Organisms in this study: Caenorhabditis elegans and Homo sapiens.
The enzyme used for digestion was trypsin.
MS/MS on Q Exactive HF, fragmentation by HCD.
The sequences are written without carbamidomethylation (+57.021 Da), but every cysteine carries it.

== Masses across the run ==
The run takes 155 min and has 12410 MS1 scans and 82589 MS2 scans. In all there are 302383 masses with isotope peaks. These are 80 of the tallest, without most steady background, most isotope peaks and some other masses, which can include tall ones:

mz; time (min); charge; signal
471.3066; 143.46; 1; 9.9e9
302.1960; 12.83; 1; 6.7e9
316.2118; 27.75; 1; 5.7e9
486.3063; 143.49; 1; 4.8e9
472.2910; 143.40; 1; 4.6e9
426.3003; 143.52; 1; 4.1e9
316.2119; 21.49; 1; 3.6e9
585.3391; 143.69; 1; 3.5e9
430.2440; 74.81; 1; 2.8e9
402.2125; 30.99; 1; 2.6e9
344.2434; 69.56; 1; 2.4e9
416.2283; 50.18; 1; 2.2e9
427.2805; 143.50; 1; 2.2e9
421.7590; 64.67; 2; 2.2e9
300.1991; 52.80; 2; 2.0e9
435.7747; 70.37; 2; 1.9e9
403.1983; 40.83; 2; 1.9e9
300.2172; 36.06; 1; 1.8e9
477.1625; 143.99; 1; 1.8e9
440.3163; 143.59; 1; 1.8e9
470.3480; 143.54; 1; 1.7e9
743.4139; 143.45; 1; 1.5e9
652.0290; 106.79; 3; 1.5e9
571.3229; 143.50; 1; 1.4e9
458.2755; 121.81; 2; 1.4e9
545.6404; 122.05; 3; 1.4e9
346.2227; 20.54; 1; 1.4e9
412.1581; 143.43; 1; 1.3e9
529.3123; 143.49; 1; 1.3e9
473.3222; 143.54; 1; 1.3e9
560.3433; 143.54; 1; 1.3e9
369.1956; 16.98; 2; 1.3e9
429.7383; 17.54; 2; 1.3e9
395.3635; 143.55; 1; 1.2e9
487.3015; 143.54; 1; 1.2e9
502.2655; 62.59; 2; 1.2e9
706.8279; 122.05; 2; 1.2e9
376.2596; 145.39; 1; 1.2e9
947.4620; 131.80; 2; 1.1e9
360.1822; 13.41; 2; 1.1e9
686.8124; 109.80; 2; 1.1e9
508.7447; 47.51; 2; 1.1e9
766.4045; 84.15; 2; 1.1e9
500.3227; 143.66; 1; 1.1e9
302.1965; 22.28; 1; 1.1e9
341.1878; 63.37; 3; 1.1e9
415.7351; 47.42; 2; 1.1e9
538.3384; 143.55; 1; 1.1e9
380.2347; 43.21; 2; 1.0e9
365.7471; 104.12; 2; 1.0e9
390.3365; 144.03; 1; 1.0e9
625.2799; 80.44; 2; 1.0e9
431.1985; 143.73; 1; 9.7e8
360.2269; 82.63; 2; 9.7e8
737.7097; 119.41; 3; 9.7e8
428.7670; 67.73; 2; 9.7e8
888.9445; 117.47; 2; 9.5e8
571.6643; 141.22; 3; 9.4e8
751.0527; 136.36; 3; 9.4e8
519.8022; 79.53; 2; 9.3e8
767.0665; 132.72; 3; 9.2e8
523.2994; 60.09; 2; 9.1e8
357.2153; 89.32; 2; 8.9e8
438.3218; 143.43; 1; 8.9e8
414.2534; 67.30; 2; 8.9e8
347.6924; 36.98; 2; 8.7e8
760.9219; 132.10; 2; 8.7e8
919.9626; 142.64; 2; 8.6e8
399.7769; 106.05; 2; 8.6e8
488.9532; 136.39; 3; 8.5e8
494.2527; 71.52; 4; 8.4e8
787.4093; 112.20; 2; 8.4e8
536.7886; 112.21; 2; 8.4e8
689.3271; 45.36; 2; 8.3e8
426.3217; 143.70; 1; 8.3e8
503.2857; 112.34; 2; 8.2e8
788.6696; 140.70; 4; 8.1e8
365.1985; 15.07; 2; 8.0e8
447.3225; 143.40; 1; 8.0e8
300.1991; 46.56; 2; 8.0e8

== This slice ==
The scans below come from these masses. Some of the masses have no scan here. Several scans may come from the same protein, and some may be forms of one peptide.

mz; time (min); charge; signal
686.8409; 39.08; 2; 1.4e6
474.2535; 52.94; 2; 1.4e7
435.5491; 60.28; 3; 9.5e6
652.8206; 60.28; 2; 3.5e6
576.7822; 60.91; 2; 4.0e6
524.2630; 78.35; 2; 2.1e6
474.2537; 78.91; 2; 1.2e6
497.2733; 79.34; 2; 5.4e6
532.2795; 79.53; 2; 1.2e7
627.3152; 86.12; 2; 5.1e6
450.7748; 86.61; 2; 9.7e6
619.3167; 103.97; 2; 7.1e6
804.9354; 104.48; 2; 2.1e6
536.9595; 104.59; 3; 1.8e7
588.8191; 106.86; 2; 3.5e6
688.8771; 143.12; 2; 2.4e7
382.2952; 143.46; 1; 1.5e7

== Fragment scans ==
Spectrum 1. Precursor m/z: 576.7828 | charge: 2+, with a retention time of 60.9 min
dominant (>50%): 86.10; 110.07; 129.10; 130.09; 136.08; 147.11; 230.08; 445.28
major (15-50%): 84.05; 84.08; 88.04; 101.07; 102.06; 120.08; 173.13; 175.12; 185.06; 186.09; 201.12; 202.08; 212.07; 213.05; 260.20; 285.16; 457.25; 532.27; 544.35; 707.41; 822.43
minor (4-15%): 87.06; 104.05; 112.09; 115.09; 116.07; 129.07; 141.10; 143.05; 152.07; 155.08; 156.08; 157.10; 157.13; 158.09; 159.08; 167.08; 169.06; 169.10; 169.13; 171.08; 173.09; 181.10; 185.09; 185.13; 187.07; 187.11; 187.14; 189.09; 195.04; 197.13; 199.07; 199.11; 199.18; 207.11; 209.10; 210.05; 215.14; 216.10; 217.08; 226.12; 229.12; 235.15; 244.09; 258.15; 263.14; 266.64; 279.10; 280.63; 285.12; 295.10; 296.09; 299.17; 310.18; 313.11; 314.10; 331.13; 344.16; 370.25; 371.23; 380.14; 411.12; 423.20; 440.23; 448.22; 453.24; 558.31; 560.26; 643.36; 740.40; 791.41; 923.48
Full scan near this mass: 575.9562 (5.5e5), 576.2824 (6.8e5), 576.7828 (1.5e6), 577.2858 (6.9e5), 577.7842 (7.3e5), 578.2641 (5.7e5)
Interpreted peaks: imm Q-NH3 (84.05) | imm K-NH3 (84.08) | imm L/I (86.10) | imm N (87.06) | a(1) (88.04) | imm Q (101.07) | y(1)-H2O (129.10) | y(1)-NH3 (130.09) | imm Y (136.08) | y(1) (147.11) | a(2) (202.08) | b(2)-H2O (212.07) | b(2)-NH3 (213.05) | b(2) (230.08) | y(2) (260.20) | internal VGQ (285.16) | internal GQI (299.17) | b(3)-H2O (313.11) | b(3)-NH3 (314.10) | b(3) (331.13) | y(3)-H2O (370.25) | y(3)-NH3 (371.23) | internal TDY (380.14) | y(4) (445.28) | internal YVGQ (448.22) | y(8)-H2O²⁺ (453.24) | y(5) (544.35) | y(6) (707.41) | y(7) (822.43) | y(8) (923.48)
Candidates:
* DNTDYVGQIK - 99%
Protein: SCAVenger receptor (CD36 family) related (scav-4, Q19344)

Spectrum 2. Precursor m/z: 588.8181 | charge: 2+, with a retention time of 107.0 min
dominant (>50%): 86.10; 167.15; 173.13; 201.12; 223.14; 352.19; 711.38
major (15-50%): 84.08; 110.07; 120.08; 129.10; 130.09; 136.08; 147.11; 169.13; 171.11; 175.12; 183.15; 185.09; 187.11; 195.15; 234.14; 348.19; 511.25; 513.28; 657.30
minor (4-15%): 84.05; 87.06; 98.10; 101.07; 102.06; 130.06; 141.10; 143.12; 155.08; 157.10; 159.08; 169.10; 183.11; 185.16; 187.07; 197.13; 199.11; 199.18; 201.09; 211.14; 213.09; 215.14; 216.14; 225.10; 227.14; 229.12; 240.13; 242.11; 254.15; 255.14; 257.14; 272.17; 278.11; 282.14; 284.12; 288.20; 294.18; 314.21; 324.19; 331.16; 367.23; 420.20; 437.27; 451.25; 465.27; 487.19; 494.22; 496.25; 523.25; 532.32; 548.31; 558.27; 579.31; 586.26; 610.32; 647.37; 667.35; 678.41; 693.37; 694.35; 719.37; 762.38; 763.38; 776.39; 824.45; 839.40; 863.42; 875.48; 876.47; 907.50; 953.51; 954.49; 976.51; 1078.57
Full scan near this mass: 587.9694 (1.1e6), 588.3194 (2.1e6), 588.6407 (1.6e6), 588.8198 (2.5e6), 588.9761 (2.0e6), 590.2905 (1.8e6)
Interpreted peaks: imm K-NH3 (84.08) | imm L/I (86.10) | imm N (87.06) | imm F (120.08) | y(1)-H2O (129.10) | y(1)-NH3 (130.09) | y(1) (147.11) | a(2) (173.13) | b(2)-H2O (183.11) | b(2) (201.12) | internal SGP (242.11) | internal GPV (254.15) | y(2) (294.18) | b(3) (314.21) | y(4) (523.25) | y(6) (719.37) | y(7) (776.39) | y(8) (863.42) | y(9) (976.51)
Candidates:
* SLLSGPVNN[+0.9840]FK - 45%
* SLLSGPVN[+0.9840]NFK - 45%
These differ only in where the modification sits.
Protein: Innexin-3 (inx-3, Q19746)

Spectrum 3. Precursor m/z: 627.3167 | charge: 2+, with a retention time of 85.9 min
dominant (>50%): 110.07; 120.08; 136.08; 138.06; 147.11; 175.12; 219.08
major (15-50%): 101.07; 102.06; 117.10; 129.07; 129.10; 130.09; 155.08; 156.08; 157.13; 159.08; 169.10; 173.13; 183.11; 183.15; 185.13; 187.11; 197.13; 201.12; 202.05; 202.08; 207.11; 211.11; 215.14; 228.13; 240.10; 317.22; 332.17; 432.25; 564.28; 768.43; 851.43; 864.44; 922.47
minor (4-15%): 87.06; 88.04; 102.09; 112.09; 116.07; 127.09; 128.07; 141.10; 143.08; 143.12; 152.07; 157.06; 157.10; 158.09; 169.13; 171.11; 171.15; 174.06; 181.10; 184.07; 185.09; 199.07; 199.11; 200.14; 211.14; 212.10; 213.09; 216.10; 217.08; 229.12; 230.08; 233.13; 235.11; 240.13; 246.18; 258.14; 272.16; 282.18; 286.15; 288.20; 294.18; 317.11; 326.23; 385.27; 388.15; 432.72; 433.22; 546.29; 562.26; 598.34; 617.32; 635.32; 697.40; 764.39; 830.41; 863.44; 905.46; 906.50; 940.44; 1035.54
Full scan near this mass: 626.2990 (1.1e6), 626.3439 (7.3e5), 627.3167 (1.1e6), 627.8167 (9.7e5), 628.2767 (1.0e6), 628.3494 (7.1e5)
Interpreted peaks: imm N (87.06) | imm F (120.08) | y(1)-H2O (129.10) | y(1)-NH3 (130.09) | y(1) (147.11) | b(2)-CH4SO (155.08) | b(2) (219.08) | internal IAS (272.16) | y(3) (317.22) | b(3) (332.17) | y(4) (432.25) | y(5) (546.29) | y(6) (617.32) | y(7) (764.39) | y(8) (851.43) | y(9) (922.47) | y(10) (1035.54)
Candidates:
* AM[+15.9949]IASFANN[+0.9840]GLK - 98%
Protein: Innexin-3 (inx-3, Q19746)

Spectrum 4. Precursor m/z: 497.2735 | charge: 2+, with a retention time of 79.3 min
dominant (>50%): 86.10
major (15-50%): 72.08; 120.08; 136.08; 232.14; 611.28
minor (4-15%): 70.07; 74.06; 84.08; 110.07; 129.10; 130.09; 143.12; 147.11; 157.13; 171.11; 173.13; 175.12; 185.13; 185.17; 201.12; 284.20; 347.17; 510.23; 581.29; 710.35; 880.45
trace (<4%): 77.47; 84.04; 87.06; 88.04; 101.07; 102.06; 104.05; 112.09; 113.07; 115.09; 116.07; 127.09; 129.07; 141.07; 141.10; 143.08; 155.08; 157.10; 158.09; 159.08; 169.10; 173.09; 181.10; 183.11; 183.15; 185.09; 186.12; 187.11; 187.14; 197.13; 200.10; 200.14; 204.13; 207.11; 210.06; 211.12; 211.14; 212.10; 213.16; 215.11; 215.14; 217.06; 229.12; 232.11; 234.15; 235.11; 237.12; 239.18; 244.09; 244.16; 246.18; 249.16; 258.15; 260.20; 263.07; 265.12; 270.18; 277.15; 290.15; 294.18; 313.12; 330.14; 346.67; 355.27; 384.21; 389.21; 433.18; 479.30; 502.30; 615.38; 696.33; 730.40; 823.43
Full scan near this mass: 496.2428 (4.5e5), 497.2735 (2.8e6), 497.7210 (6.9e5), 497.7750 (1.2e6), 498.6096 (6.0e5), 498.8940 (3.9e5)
Interpreted peaks: imm V (72.08) | imm T (74.06) | imm L/I (86.10) | imm R-NH3 (112.09) | imm Y (136.08) | a(2) (143.12) | y(1)-NH3 (158.09) | b(2) (171.11) | internal VT-CO (173.13) | y(1) (175.12) | internal VT-H2O (183.11) | internal LV-CO (185.17) | internal VT (201.12) | internal LV (213.16) | y(2)-NH3 (215.11) | y(2) (232.14) | internal TY-CO (237.12) | internal TY (265.12) | internal GLV (270.18) | b(3) (284.20) | y(3)-NH3 (330.14) | y(6)-H2O²⁺ (346.67) | y(3) (347.17) | y(4) (510.23) | y(5) (611.28) | y(6) (710.35) | y(7) (823.43) | y(8) (880.45)
Candidates:
* LGLVTYN[+0.9840]GR - 99%
Protein: C-type LECtin (clec-63, O45444)

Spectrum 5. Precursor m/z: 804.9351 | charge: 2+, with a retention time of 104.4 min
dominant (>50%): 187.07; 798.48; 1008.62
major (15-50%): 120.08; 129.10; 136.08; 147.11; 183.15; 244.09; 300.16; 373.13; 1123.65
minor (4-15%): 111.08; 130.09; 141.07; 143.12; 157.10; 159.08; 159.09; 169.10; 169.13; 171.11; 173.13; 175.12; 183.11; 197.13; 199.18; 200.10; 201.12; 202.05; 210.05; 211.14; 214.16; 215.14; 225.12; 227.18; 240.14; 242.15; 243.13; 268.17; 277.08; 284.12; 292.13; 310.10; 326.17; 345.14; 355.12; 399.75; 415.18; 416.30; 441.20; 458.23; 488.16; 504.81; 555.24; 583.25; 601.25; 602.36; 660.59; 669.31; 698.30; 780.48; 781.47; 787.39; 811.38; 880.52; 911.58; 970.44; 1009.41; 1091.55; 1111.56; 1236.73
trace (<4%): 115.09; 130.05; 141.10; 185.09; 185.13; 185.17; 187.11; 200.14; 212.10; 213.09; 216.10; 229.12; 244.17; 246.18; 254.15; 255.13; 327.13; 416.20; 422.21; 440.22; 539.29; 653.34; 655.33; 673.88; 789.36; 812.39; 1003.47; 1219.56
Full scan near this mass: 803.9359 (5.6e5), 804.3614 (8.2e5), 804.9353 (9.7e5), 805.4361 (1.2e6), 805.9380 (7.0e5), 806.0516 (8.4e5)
Interpreted peaks: y(1)-H2O (129.10) | y(1)-NH3 (130.09) | internal VA-CO (143.12) | y(1) (147.11) | a(2) (159.08) | internal PV-CO (169.13) | internal VA (171.11) | internal PI-CO (183.15) | internal DP-CO (185.09) | b(2) (187.07) | internal PV (197.13) | internal LD-CO (201.12) | internal PI (211.14) | internal DP (213.09) | internal EL-CO (215.14) | a(3) (216.10) | internal EL-H2O (225.12) | internal LD (229.12) | internal EL (243.13) | b(3) (244.09) | internal PVA (268.17) | internal GEL (300.16) | internal LDP (326.17) | a(4) (345.14) | b(4)-H2O (355.12) | b(4) (373.13) | y(7)²⁺ (399.75) | internal GELD (415.18) | y(3) (416.30) | y(9)²⁺ (504.81) | b(6)-H2O (583.25) | b(6) (601.25) | y(5) (602.36) | b(7) (698.30) | y(7)-H2O (780.48) | y(7)-NH3 (781.47) | y(7) (798.48) | b(8) (811.38) | y(9) (1008.62) | y(10) (1123.65) | y(11) (1236.73)
Candidates:
* GEGELDPIPVADRLK - 99%
Protein: C-type LECtin (clec-63, O45444)

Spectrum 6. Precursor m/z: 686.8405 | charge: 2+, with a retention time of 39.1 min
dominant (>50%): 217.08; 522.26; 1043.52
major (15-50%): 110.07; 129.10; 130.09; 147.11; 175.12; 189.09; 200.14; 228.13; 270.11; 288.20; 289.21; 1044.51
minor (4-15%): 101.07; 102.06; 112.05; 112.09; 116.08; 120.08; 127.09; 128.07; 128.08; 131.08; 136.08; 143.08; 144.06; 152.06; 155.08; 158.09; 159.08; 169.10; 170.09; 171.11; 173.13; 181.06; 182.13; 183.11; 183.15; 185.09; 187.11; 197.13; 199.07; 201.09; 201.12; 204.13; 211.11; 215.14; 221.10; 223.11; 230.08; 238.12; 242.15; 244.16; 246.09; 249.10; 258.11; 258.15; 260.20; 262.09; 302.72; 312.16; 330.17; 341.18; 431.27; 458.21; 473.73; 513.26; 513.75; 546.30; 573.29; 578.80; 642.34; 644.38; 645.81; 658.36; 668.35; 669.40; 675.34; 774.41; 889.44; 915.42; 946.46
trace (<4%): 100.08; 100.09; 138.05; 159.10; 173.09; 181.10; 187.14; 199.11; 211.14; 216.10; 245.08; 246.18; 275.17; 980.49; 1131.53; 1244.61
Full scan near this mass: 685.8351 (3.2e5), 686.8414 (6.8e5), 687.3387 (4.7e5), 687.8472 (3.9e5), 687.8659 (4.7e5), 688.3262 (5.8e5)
Interpreted peaks: imm Q (101.07) | imm E (102.06) | imm R-NH3 (112.09) | internal PG-CO (127.09) | y(1)-H2O (129.10) | y(1)-NH3 (130.09) | y(1) (147.11) | internal PG (155.08) | internal IP-CO (183.15) | a(2) (189.09) | b(2)-H2O (199.07) | internal IP (211.14) | b(2) (217.08) | internal ED (245.08) | y(2)-NH3 (258.15) | internal PGD (270.11) | y(2) (275.17) | b(3)-H2O (312.16) | b(3) (330.17) | y(3) (431.27) | y(8)²⁺ (473.73) | y(9)-H2O²⁺ (513.26) | y(9)-NH3²⁺ (513.75) | y(9)²⁺ (522.26) | y(4) (546.30) | y(10)²⁺ (578.80) | y(5) (675.34) | y(6) (774.41) | y(7) (889.44) | y(8) (946.46) | y(9) (1043.52)
Candidates:
* SEIPGDVEDRQK - 99%
Protein: Innexin-3 (inx-3, Q19746)

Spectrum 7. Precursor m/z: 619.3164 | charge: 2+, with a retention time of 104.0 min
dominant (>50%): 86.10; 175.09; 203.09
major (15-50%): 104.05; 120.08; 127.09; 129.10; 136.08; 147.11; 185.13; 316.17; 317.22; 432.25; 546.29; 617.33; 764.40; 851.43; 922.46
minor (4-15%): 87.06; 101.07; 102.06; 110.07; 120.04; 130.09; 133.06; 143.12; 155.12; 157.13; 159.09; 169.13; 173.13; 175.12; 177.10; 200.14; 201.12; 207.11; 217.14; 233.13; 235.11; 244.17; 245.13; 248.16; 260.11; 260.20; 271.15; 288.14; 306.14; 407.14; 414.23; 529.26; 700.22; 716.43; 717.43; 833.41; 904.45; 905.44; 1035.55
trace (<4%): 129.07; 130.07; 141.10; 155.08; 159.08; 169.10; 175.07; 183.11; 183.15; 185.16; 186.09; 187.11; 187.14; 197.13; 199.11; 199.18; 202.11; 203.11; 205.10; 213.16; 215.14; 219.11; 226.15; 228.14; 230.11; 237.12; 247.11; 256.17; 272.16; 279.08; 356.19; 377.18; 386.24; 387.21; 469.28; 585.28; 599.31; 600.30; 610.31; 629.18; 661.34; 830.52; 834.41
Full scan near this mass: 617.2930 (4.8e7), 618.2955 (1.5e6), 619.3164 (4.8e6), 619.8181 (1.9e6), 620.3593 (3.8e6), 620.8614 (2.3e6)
Against scan 3, the neutral mass is about 16.00 Da lighter. The peaks in common include that scan's y(3), y(4), y(5), y(6), y(7), y(8), y(9) and y(10). Shifted by that mass: scan 3's b(2) to 203.09, b(3) to 316.17.
Interpreted peaks: imm L/I (86.10) | imm N (87.06) | imm M (104.05) | imm F (120.08) | y(1)-H2O (129.10) | y(1)-NH3 (130.09) | y(1) (147.11) | internal IA-CO (157.13) | internal AS (159.08) | a(2) (175.09) | internal IA (185.13) | internal AN (186.09) | b(2) (203.09) | internal SF-CO (207.11) | internal MI-CO (217.14) | internal FA (219.11) | internal SF (235.11) | internal MI (245.13) | y(2) (260.20) | internal IAS (272.16) | internal ASF-H2O (288.14) | internal ASF (306.14) | b(3) (316.17) | y(3) (317.22) | internal ASFA (377.18) | b(4) (387.21) | y(4)-H2O (414.23) | y(4) (432.25) | y(5)-NH3 (529.26) | y(5) (546.29) | y(6)-NH3 (600.30) | parent-H2O²⁺ (610.31) | y(6) (617.33) | y(7) (764.40) | y(8)-H2O (833.41) | y(8)-NH3 (834.41) | y(8) (851.43) | y(9)-H2O (904.45) | y(9)-NH3 (905.44) | y(9) (922.46) | y(10) (1035.55)
Candidates:
* AMIASFANN[+0.9840]GLK - 99%
Protein: Innexin-3 (inx-3, Q19746)

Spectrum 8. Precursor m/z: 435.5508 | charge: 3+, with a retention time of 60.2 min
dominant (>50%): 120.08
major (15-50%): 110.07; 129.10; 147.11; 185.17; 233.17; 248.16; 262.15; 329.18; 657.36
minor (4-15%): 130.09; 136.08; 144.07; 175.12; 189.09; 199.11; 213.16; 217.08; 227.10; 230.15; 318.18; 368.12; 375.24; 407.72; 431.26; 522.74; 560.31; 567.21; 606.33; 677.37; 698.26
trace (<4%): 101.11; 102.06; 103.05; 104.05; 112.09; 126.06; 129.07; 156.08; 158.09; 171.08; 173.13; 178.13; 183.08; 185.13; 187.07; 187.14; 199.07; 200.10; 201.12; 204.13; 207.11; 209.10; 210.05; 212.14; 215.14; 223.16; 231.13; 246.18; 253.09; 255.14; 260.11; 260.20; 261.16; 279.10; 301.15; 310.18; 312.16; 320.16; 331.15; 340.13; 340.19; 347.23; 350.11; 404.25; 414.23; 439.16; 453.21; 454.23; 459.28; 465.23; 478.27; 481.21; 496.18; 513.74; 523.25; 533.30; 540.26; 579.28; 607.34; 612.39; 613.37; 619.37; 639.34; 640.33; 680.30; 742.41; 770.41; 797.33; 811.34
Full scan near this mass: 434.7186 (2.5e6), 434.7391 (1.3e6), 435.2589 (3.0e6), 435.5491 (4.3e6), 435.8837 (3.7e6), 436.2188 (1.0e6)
Interpreted peaks: imm K (101.11) | imm M (104.05) | imm H (110.07) | imm F (120.08) | internal AG (129.07) | y(1)-H2O (129.10) | y(1)-NH3 (130.09) | y(1) (147.11) | internal VT-CO (173.13) | internal AGA (200.10) | internal VT (201.12) | internal HA (209.10) | y(2)-H2O (230.15) | y(2)-NH3 (231.13) | a(2) (233.17) | y(2) (248.16) | internal DH (253.09) | internal GAM (260.11) | b(2) (261.16) | internal AGAM (331.15) | y(3) (347.23) | internal DDH (368.12) | y(8)²⁺ (407.72) | internal DDHA (439.16) | y(9)²⁺ (465.23) | y(4) (478.27) | internal IDDH (481.21) | y(10)-H2O²⁺ (513.74) | y(10)²⁺ (522.74) | y(11)²⁺ (579.28) | y(6) (606.33) | y(7) (677.37)
Candidates:
* FIDDHAGAMVTK - 99%
Protein: Innexin-3 (inx-3, Q19746)

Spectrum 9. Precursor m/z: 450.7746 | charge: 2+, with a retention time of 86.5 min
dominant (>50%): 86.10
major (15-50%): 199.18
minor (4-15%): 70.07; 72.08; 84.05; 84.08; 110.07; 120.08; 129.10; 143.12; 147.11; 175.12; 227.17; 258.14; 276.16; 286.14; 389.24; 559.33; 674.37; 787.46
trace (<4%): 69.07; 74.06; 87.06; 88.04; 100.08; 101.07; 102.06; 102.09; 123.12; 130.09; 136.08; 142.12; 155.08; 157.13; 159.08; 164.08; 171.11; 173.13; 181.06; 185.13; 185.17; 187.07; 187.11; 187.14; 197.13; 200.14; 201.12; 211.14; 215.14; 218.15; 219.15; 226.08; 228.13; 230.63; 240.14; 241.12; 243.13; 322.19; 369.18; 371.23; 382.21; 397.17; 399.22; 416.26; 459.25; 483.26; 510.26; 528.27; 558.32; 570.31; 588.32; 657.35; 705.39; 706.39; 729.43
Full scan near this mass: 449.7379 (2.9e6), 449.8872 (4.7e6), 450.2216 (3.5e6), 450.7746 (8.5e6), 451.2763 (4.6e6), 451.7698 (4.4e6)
Interpreted peaks: imm V (72.08) | imm E-H2O (84.05) | imm K-NH3 (84.08) | imm L/I (86.10) | imm D (88.04) | imm E (102.06) | y(1)-H2O (129.10) | y(1)-NH3 (130.09) | a(2) (143.12) | y(1) (147.11) | internal AD-CO (159.08) | b(2) (171.11) | internal AD (187.07) | internal LI-CO (199.18) | internal LE-CO (215.14) | internal LI (227.17) | internal LE (243.13) | a(3) (258.14) | y(2) (276.16) | b(3) (286.14) | y(3)-H2O (371.23) | y(3) (389.24) | b(4) (399.22)
Candidates:
* VADLILEK - 40%
* TLSPILEK - 35%
More than one sequence is compatible with the scan.
Protein: Syndetin (VPS50, Q96JG6, Homo sapiens), if the peptide is right

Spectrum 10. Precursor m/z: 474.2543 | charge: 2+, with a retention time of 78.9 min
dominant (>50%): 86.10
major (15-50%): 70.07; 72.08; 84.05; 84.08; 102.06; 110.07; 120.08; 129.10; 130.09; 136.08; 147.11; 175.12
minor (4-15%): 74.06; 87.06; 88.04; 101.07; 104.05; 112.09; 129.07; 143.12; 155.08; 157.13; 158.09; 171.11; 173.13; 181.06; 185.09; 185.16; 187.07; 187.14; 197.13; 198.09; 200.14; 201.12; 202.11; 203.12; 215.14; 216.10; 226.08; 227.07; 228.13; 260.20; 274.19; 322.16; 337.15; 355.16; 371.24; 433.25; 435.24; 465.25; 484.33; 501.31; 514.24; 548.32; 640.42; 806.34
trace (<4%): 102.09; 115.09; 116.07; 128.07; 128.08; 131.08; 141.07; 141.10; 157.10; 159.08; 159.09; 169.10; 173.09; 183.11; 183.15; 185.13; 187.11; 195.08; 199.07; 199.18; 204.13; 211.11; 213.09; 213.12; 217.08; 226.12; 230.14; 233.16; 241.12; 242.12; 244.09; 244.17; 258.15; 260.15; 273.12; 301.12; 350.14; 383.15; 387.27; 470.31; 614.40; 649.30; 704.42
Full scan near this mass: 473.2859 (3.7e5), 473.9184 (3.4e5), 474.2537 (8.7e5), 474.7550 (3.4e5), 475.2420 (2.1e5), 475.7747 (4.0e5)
Interpreted peaks: imm V (72.08) | imm Q-NH3 (84.05) | imm L/I (86.10) | imm D (88.04) | a(1) (101.07) | imm M (104.05) | imm R-NH3 (112.09) | y(1)-NH3 (158.09) | y(1) (175.12) | a(2) (216.10) | b(2)-H2O (226.08) | b(2)-NH3 (227.07) | b(2) (244.09) | a(3) (273.12) | b(3) (301.12) | y(2) (322.16) | y(3)-CH4SO (371.24) | b(4)-NH3 (383.15) | y(3) (435.24) | parent-H2O²⁺ (465.25) | y(4) (548.32) | y(6)-CH4SO (640.42) | y(6) (704.42)
Candidates:
* QDGVLLM[+15.9949]R - 99%
Protein: Innexin-3 (inx-3, Q19746)

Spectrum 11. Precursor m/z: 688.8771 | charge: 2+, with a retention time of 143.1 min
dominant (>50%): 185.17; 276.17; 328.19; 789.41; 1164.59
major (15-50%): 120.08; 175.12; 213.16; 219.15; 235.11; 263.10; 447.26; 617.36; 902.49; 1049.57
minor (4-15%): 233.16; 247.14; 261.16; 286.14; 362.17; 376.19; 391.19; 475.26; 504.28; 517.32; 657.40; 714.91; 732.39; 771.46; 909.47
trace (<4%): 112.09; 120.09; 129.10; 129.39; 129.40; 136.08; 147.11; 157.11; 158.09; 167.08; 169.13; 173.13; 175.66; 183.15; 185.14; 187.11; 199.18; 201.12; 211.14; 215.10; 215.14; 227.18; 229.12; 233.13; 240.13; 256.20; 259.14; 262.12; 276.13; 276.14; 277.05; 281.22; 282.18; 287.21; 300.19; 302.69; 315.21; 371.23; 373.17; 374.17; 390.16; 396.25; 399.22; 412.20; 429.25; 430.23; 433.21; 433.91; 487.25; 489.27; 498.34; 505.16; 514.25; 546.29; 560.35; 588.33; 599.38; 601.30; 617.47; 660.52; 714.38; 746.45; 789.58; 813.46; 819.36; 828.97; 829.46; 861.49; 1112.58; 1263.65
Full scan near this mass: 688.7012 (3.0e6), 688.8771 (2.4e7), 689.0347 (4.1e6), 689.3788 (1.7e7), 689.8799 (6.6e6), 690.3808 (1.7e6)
Interpreted peaks: imm R-NH3 (112.09) | imm F (120.08) | y(1)-H2O (157.11) | y(1)-NH3 (158.09) | y(1) (175.12) | a(2) (185.17) | internal VD-CO (187.11) | internal IL-CO (199.18) | internal DI-CO (201.12) | b(2) (213.16) | internal VD (215.10) | internal IL (227.18) | internal DI (229.12) | internal FI-CO (233.16) | internal DF-CO (235.11) | y(2)-NH3 (259.14) | internal FI (261.16) | internal DF (263.10) | y(2) (276.17) | internal IGD (286.14) | a(3) (300.19) | b(3) (328.19) | internal VDF (362.17) | y(3)-NH3 (374.17) | internal DFI (376.19) | y(3) (391.19) | internal IGDI (399.22) | internal DFIG (433.21) | a(4) (447.26) | b(4) (475.26) | y(4)-NH3 (487.25) | y(4) (504.28) | y(5) (617.36) | y(6)-H2O (714.38) | y(6) (732.39) | y(7) (789.41) | y(8) (902.49) | y(9) (1049.57) | y(10) (1164.59) | y(11) (1263.65)
Candidates:
* LVDFIGDILDTR - 99%
Protein: Innexin-3 (inx-3, Q19746)

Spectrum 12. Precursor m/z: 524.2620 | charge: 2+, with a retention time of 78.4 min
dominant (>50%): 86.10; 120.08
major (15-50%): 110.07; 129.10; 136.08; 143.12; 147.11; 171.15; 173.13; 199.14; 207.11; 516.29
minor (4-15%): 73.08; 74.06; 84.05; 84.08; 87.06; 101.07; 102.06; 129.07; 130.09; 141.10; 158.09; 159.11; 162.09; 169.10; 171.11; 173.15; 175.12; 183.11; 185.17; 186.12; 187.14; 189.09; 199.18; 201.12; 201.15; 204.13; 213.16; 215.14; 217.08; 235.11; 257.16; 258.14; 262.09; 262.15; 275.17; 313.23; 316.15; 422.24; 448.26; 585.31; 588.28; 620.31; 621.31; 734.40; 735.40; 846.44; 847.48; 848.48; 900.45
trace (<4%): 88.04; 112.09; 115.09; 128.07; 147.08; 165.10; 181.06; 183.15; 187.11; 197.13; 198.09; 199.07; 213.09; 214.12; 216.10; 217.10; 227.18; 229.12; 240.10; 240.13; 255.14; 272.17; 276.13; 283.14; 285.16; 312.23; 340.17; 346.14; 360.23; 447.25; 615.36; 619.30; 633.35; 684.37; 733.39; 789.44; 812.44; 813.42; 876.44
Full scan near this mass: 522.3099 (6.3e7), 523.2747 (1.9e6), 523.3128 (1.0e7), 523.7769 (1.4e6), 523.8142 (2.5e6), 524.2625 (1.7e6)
Interpreted peaks: imm E-H2O (84.05) | imm K-NH3 (84.08) | imm Q (101.07) | imm E (102.06) | imm F (120.08) | y(1)-H2O (129.10) | y(1)-NH3 (130.09) | imm Y (136.08) | y(1) (147.11) | a(2) (207.11) | b(2)-H2O (217.10) | b(2) (235.11) | y(2)-H2O (257.16) | y(2)-NH3 (258.14) | y(2) (275.17) | internal SEV (316.15) | b(3)-H2O (346.14) | y(3) (422.24) | y(4) (585.31) | y(5) (684.37) | y(6) (813.42) | y(7) (900.45)
Candidates:
* FSEVYFQK - 99%
Protein: Malectin domain-containing protein (CELE_F44E2.10, Q95QG1)

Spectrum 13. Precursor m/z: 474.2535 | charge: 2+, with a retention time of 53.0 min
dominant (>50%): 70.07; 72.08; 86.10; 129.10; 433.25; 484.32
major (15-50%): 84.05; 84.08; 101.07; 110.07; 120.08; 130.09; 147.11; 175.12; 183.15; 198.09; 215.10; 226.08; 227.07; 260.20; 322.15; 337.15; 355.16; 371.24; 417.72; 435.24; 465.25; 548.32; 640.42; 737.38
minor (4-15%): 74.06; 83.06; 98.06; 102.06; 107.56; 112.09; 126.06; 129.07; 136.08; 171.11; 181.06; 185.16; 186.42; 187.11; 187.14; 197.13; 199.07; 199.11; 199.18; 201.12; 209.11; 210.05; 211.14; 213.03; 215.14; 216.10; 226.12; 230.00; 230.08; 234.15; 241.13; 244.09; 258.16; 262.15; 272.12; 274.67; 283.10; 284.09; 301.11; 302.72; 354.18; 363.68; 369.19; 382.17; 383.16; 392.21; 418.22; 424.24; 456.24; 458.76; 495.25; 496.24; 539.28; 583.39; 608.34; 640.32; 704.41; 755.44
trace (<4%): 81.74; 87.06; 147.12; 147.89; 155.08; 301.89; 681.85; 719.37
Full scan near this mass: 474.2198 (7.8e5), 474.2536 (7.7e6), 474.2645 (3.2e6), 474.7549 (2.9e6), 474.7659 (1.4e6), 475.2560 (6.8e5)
Same precursor as scan 10, but 26 min earlier. Recurring here: scan 10's b(2), b(3), y(1), y(2), y(3), y(4) and y(6).
Interpreted peaks: imm V (72.08) | imm Q-NH3 (84.05) | imm L/I (86.10) | a(1) (101.07) | imm R-NH3 (112.09) | y(1) (175.12) | a(2) (216.10) | b(2)-H2O (226.08) | b(2)-NH3 (227.07) | b(2) (244.09) | y(2)-CH4SO (258.16) | internal DGV (272.12) | y(4)²⁺ (274.67) | b(3)-H2O (283.10) | b(3)-NH3 (284.09) | b(3) (301.11) | y(2) (322.15) | y(3)-CH4SO (371.24) | b(4)-H2O (382.17) | b(4)-NH3 (383.16) | y(3) (435.24) | parent-H2O²⁺ (465.25) | y(4)-CH4SO (484.32) | b(5)-H2O (495.25) | b(5)-NH3 (496.24) | y(4) (548.32) | y(5)-CH4SO (583.39) | b(6)-H2O (608.34) | y(6)-CH4SO (640.42) | y(6) (704.41) | y(7)-CH4SO (755.44)
Candidates:
* QDGVLLM[+15.9949]R - 99%
Protein: Innexin-3 (inx-3, Q19746)

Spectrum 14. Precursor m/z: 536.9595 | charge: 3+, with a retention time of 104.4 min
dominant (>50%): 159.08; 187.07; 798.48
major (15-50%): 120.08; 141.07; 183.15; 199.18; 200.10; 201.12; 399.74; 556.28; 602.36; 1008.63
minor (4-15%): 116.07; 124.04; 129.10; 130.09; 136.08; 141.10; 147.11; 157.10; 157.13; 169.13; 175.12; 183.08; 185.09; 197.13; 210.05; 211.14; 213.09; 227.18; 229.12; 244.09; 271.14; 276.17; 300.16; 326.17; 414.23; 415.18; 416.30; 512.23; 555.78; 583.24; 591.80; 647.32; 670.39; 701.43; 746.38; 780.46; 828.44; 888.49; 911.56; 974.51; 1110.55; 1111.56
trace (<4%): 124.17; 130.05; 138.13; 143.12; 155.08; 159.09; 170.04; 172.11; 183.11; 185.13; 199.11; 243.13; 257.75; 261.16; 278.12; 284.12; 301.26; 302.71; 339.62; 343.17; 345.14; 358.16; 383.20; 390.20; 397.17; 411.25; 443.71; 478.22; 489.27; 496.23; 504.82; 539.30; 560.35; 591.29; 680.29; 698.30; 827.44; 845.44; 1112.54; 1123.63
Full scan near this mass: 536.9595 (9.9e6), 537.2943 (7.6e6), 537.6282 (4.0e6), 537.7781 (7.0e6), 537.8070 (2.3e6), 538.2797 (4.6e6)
Same neutral mass as scan 5, at another charge and at about the same time. The peaks in common include that scan's y(1), y(3), y(5), y(7), y(7)²⁺, y(9), y(9)²⁺ and y(10).
Interpreted peaks: y(1)-H2O (129.10) | y(1)-NH3 (130.09) | y(1) (147.11) | a(2) (159.08) | internal PV-CO (169.13) | internal PI-CO (183.15) | internal DP-CO (185.09) | b(2) (187.07) | internal PV (197.13) | internal LD-CO (201.12) | internal PI (211.14) | internal DP (213.09) | internal LD (229.12) | internal EL (243.13) | b(3) (244.09) | internal GEL (300.16) | internal LDP (326.17) | internal ADR (343.17) | internal ELD (358.16) | y(7)²⁺ (399.74) | internal GELD (415.18) | y(3) (416.30) | y(9)²⁺ (504.82) | internal PVADR (539.30) | b(6)-H2O (583.24) | y(5) (602.36) | b(7)-H2O (680.29) | b(7) (698.30) | y(6) (701.43) | y(7) (798.48) | y(8) (911.56) | y(9) (1008.63) | y(10) (1123.63)
Candidates:
* GEGELDPIPVADRLK - 99%
Protein: C-type LECtin (clec-63, O45444)

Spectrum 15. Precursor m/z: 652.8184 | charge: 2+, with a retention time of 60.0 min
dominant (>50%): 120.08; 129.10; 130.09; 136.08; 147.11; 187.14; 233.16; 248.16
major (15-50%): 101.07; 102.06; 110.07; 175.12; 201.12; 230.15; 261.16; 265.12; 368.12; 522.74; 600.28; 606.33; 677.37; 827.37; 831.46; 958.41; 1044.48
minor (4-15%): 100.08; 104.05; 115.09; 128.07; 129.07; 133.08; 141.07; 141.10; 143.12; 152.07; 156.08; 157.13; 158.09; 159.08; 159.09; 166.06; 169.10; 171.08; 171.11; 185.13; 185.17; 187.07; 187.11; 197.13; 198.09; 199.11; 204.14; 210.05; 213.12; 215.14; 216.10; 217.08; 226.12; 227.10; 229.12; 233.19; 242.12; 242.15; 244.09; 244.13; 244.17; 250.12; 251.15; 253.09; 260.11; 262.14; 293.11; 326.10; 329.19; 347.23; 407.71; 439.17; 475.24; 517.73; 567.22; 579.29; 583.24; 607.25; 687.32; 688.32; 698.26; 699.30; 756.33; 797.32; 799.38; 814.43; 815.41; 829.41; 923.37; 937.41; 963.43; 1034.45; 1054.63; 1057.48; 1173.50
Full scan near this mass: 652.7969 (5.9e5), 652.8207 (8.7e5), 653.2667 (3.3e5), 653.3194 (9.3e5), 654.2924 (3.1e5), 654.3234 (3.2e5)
The same neutral mass as scan 8, in a different charge state and at about the same time. Recurring here: scan 8's y(1), y(2), y(3), y(6), y(7), y(8)²⁺, y(10)²⁺ and y(11)²⁺.
Interpreted peaks: internal AG-CO (101.07) | imm M (104.05) | imm H (110.07) | imm F (120.08) | internal AG (129.07) | y(1)-H2O (129.10) | y(1)-NH3 (130.09) | y(1) (147.11) | internal VT (201.12) | internal ID (229.12) | y(2)-H2O (230.15) | a(2) (233.16) | y(2) (248.16) | internal DH (253.09) | internal GAM (260.11) | b(2) (261.16) | y(3) (347.23) | internal DDH (368.12) | y(8)²⁺ (407.71) | y(10)²⁺ (522.74) | y(11)²⁺ (579.29) | y(6) (606.33) | y(7) (677.37) | b(6) (699.30) | b(7) (756.33) | y(8) (814.43) | b(8) (827.37) | b(9) (958.41) | y(10) (1044.48) | b(10) (1057.48)
Candidates:
* FIDDHAGAMVTK - 99%
Protein: Innexin-3 (inx-3, Q19746)

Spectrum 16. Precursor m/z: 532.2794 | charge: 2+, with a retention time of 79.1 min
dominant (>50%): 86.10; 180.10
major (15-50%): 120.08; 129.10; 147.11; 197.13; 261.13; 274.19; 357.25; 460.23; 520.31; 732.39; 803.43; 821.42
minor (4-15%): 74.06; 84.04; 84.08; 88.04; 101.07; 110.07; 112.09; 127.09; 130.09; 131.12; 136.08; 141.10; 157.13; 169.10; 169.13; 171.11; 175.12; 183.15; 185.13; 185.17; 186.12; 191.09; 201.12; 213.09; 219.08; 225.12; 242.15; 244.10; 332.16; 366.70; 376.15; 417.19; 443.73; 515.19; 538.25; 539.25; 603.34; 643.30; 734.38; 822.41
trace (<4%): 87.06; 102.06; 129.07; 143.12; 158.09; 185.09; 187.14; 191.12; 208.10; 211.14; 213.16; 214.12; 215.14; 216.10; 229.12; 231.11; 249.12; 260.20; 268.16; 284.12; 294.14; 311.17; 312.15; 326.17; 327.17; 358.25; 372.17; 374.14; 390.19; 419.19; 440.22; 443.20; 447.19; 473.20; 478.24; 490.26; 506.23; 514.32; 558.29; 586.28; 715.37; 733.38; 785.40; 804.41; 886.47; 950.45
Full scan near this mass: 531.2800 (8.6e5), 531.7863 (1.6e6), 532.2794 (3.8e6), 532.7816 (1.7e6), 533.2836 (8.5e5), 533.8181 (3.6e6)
Interpreted peaks: imm K-NH3 (84.08) | imm L/I (86.10) | imm D (88.04) | y(1)-H2O (129.10) | y(1)-NH3 (130.09) | imm Y (136.08) | y(1) (147.11) | b(2)-CH4SO (197.13) | y(2) (260.20) | b(2) (261.13) | b(3)-CH4SO (268.16) | internal APD (284.12) | b(3) (332.16) | y(3) (357.25) | y(6)²⁺ (366.70) | internal APDY (447.19) | internal PDYP (473.20) | y(4) (520.31) | y(6)-NH3 (715.37) | y(6) (732.39) | y(7) (803.43) | y(8)-CH4SO (886.47) | y(8) (950.45)
Candidates:
* LM[+15.9949]APDYPIK - 99%
Protein: Innexin-3 (inx-3, Q19746)

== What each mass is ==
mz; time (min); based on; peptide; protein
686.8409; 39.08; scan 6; SEIPGDVEDRQK; inx-3
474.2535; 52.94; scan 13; QDGVLLM[+15.9949]R; inx-3
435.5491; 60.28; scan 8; FIDDHAGAMVTK; inx-3
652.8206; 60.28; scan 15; FIDDHAGAMVTK; inx-3
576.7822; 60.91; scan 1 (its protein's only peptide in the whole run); DNTDYVGQIK; scav-4 (rests on one peptide)
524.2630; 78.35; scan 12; FSEVYFQK; Malectin domain-containing protein (Q95QG1)
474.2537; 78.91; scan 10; QDGVLLM[+15.9949]R; inx-3
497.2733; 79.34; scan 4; LGLVTYN[+0.9840]GR; clec-63
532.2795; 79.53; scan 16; LM[+15.9949]APDYPIK; inx-3
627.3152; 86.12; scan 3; AM[+15.9949]IASFANN[+0.9840]GLK; inx-3
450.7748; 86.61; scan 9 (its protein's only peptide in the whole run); VADLILEK (only a guess); VPS50, if the peptide is right (rests on one peptide)
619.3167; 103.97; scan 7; AMIASFANN[+0.9840]GLK; inx-3
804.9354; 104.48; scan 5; GEGELDPIPVADRLK; clec-63
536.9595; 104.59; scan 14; GEGELDPIPVADRLK; clec-63
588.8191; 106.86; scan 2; SLLSGPVNN[+0.9840]FK (site uncertain); inx-3
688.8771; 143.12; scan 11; LVDFIGDILDTR; inx-3
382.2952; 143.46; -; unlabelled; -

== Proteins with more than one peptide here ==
- Scans 2, 3, 6, 7, 8, 10, 11, 13, 15 and 16: 7 peptides of Innexin-3 (inx-3, Q19746). These scans cover residues 85-96, 159-170, 316-326, 330-361 and 410-418 of its 420 residues.
- Scans 4, 5 and 14: 2 peptides of C-type LECtin (clec-63, O45444). These scans cover residues 105-113 and 184-198 of its 411 residues.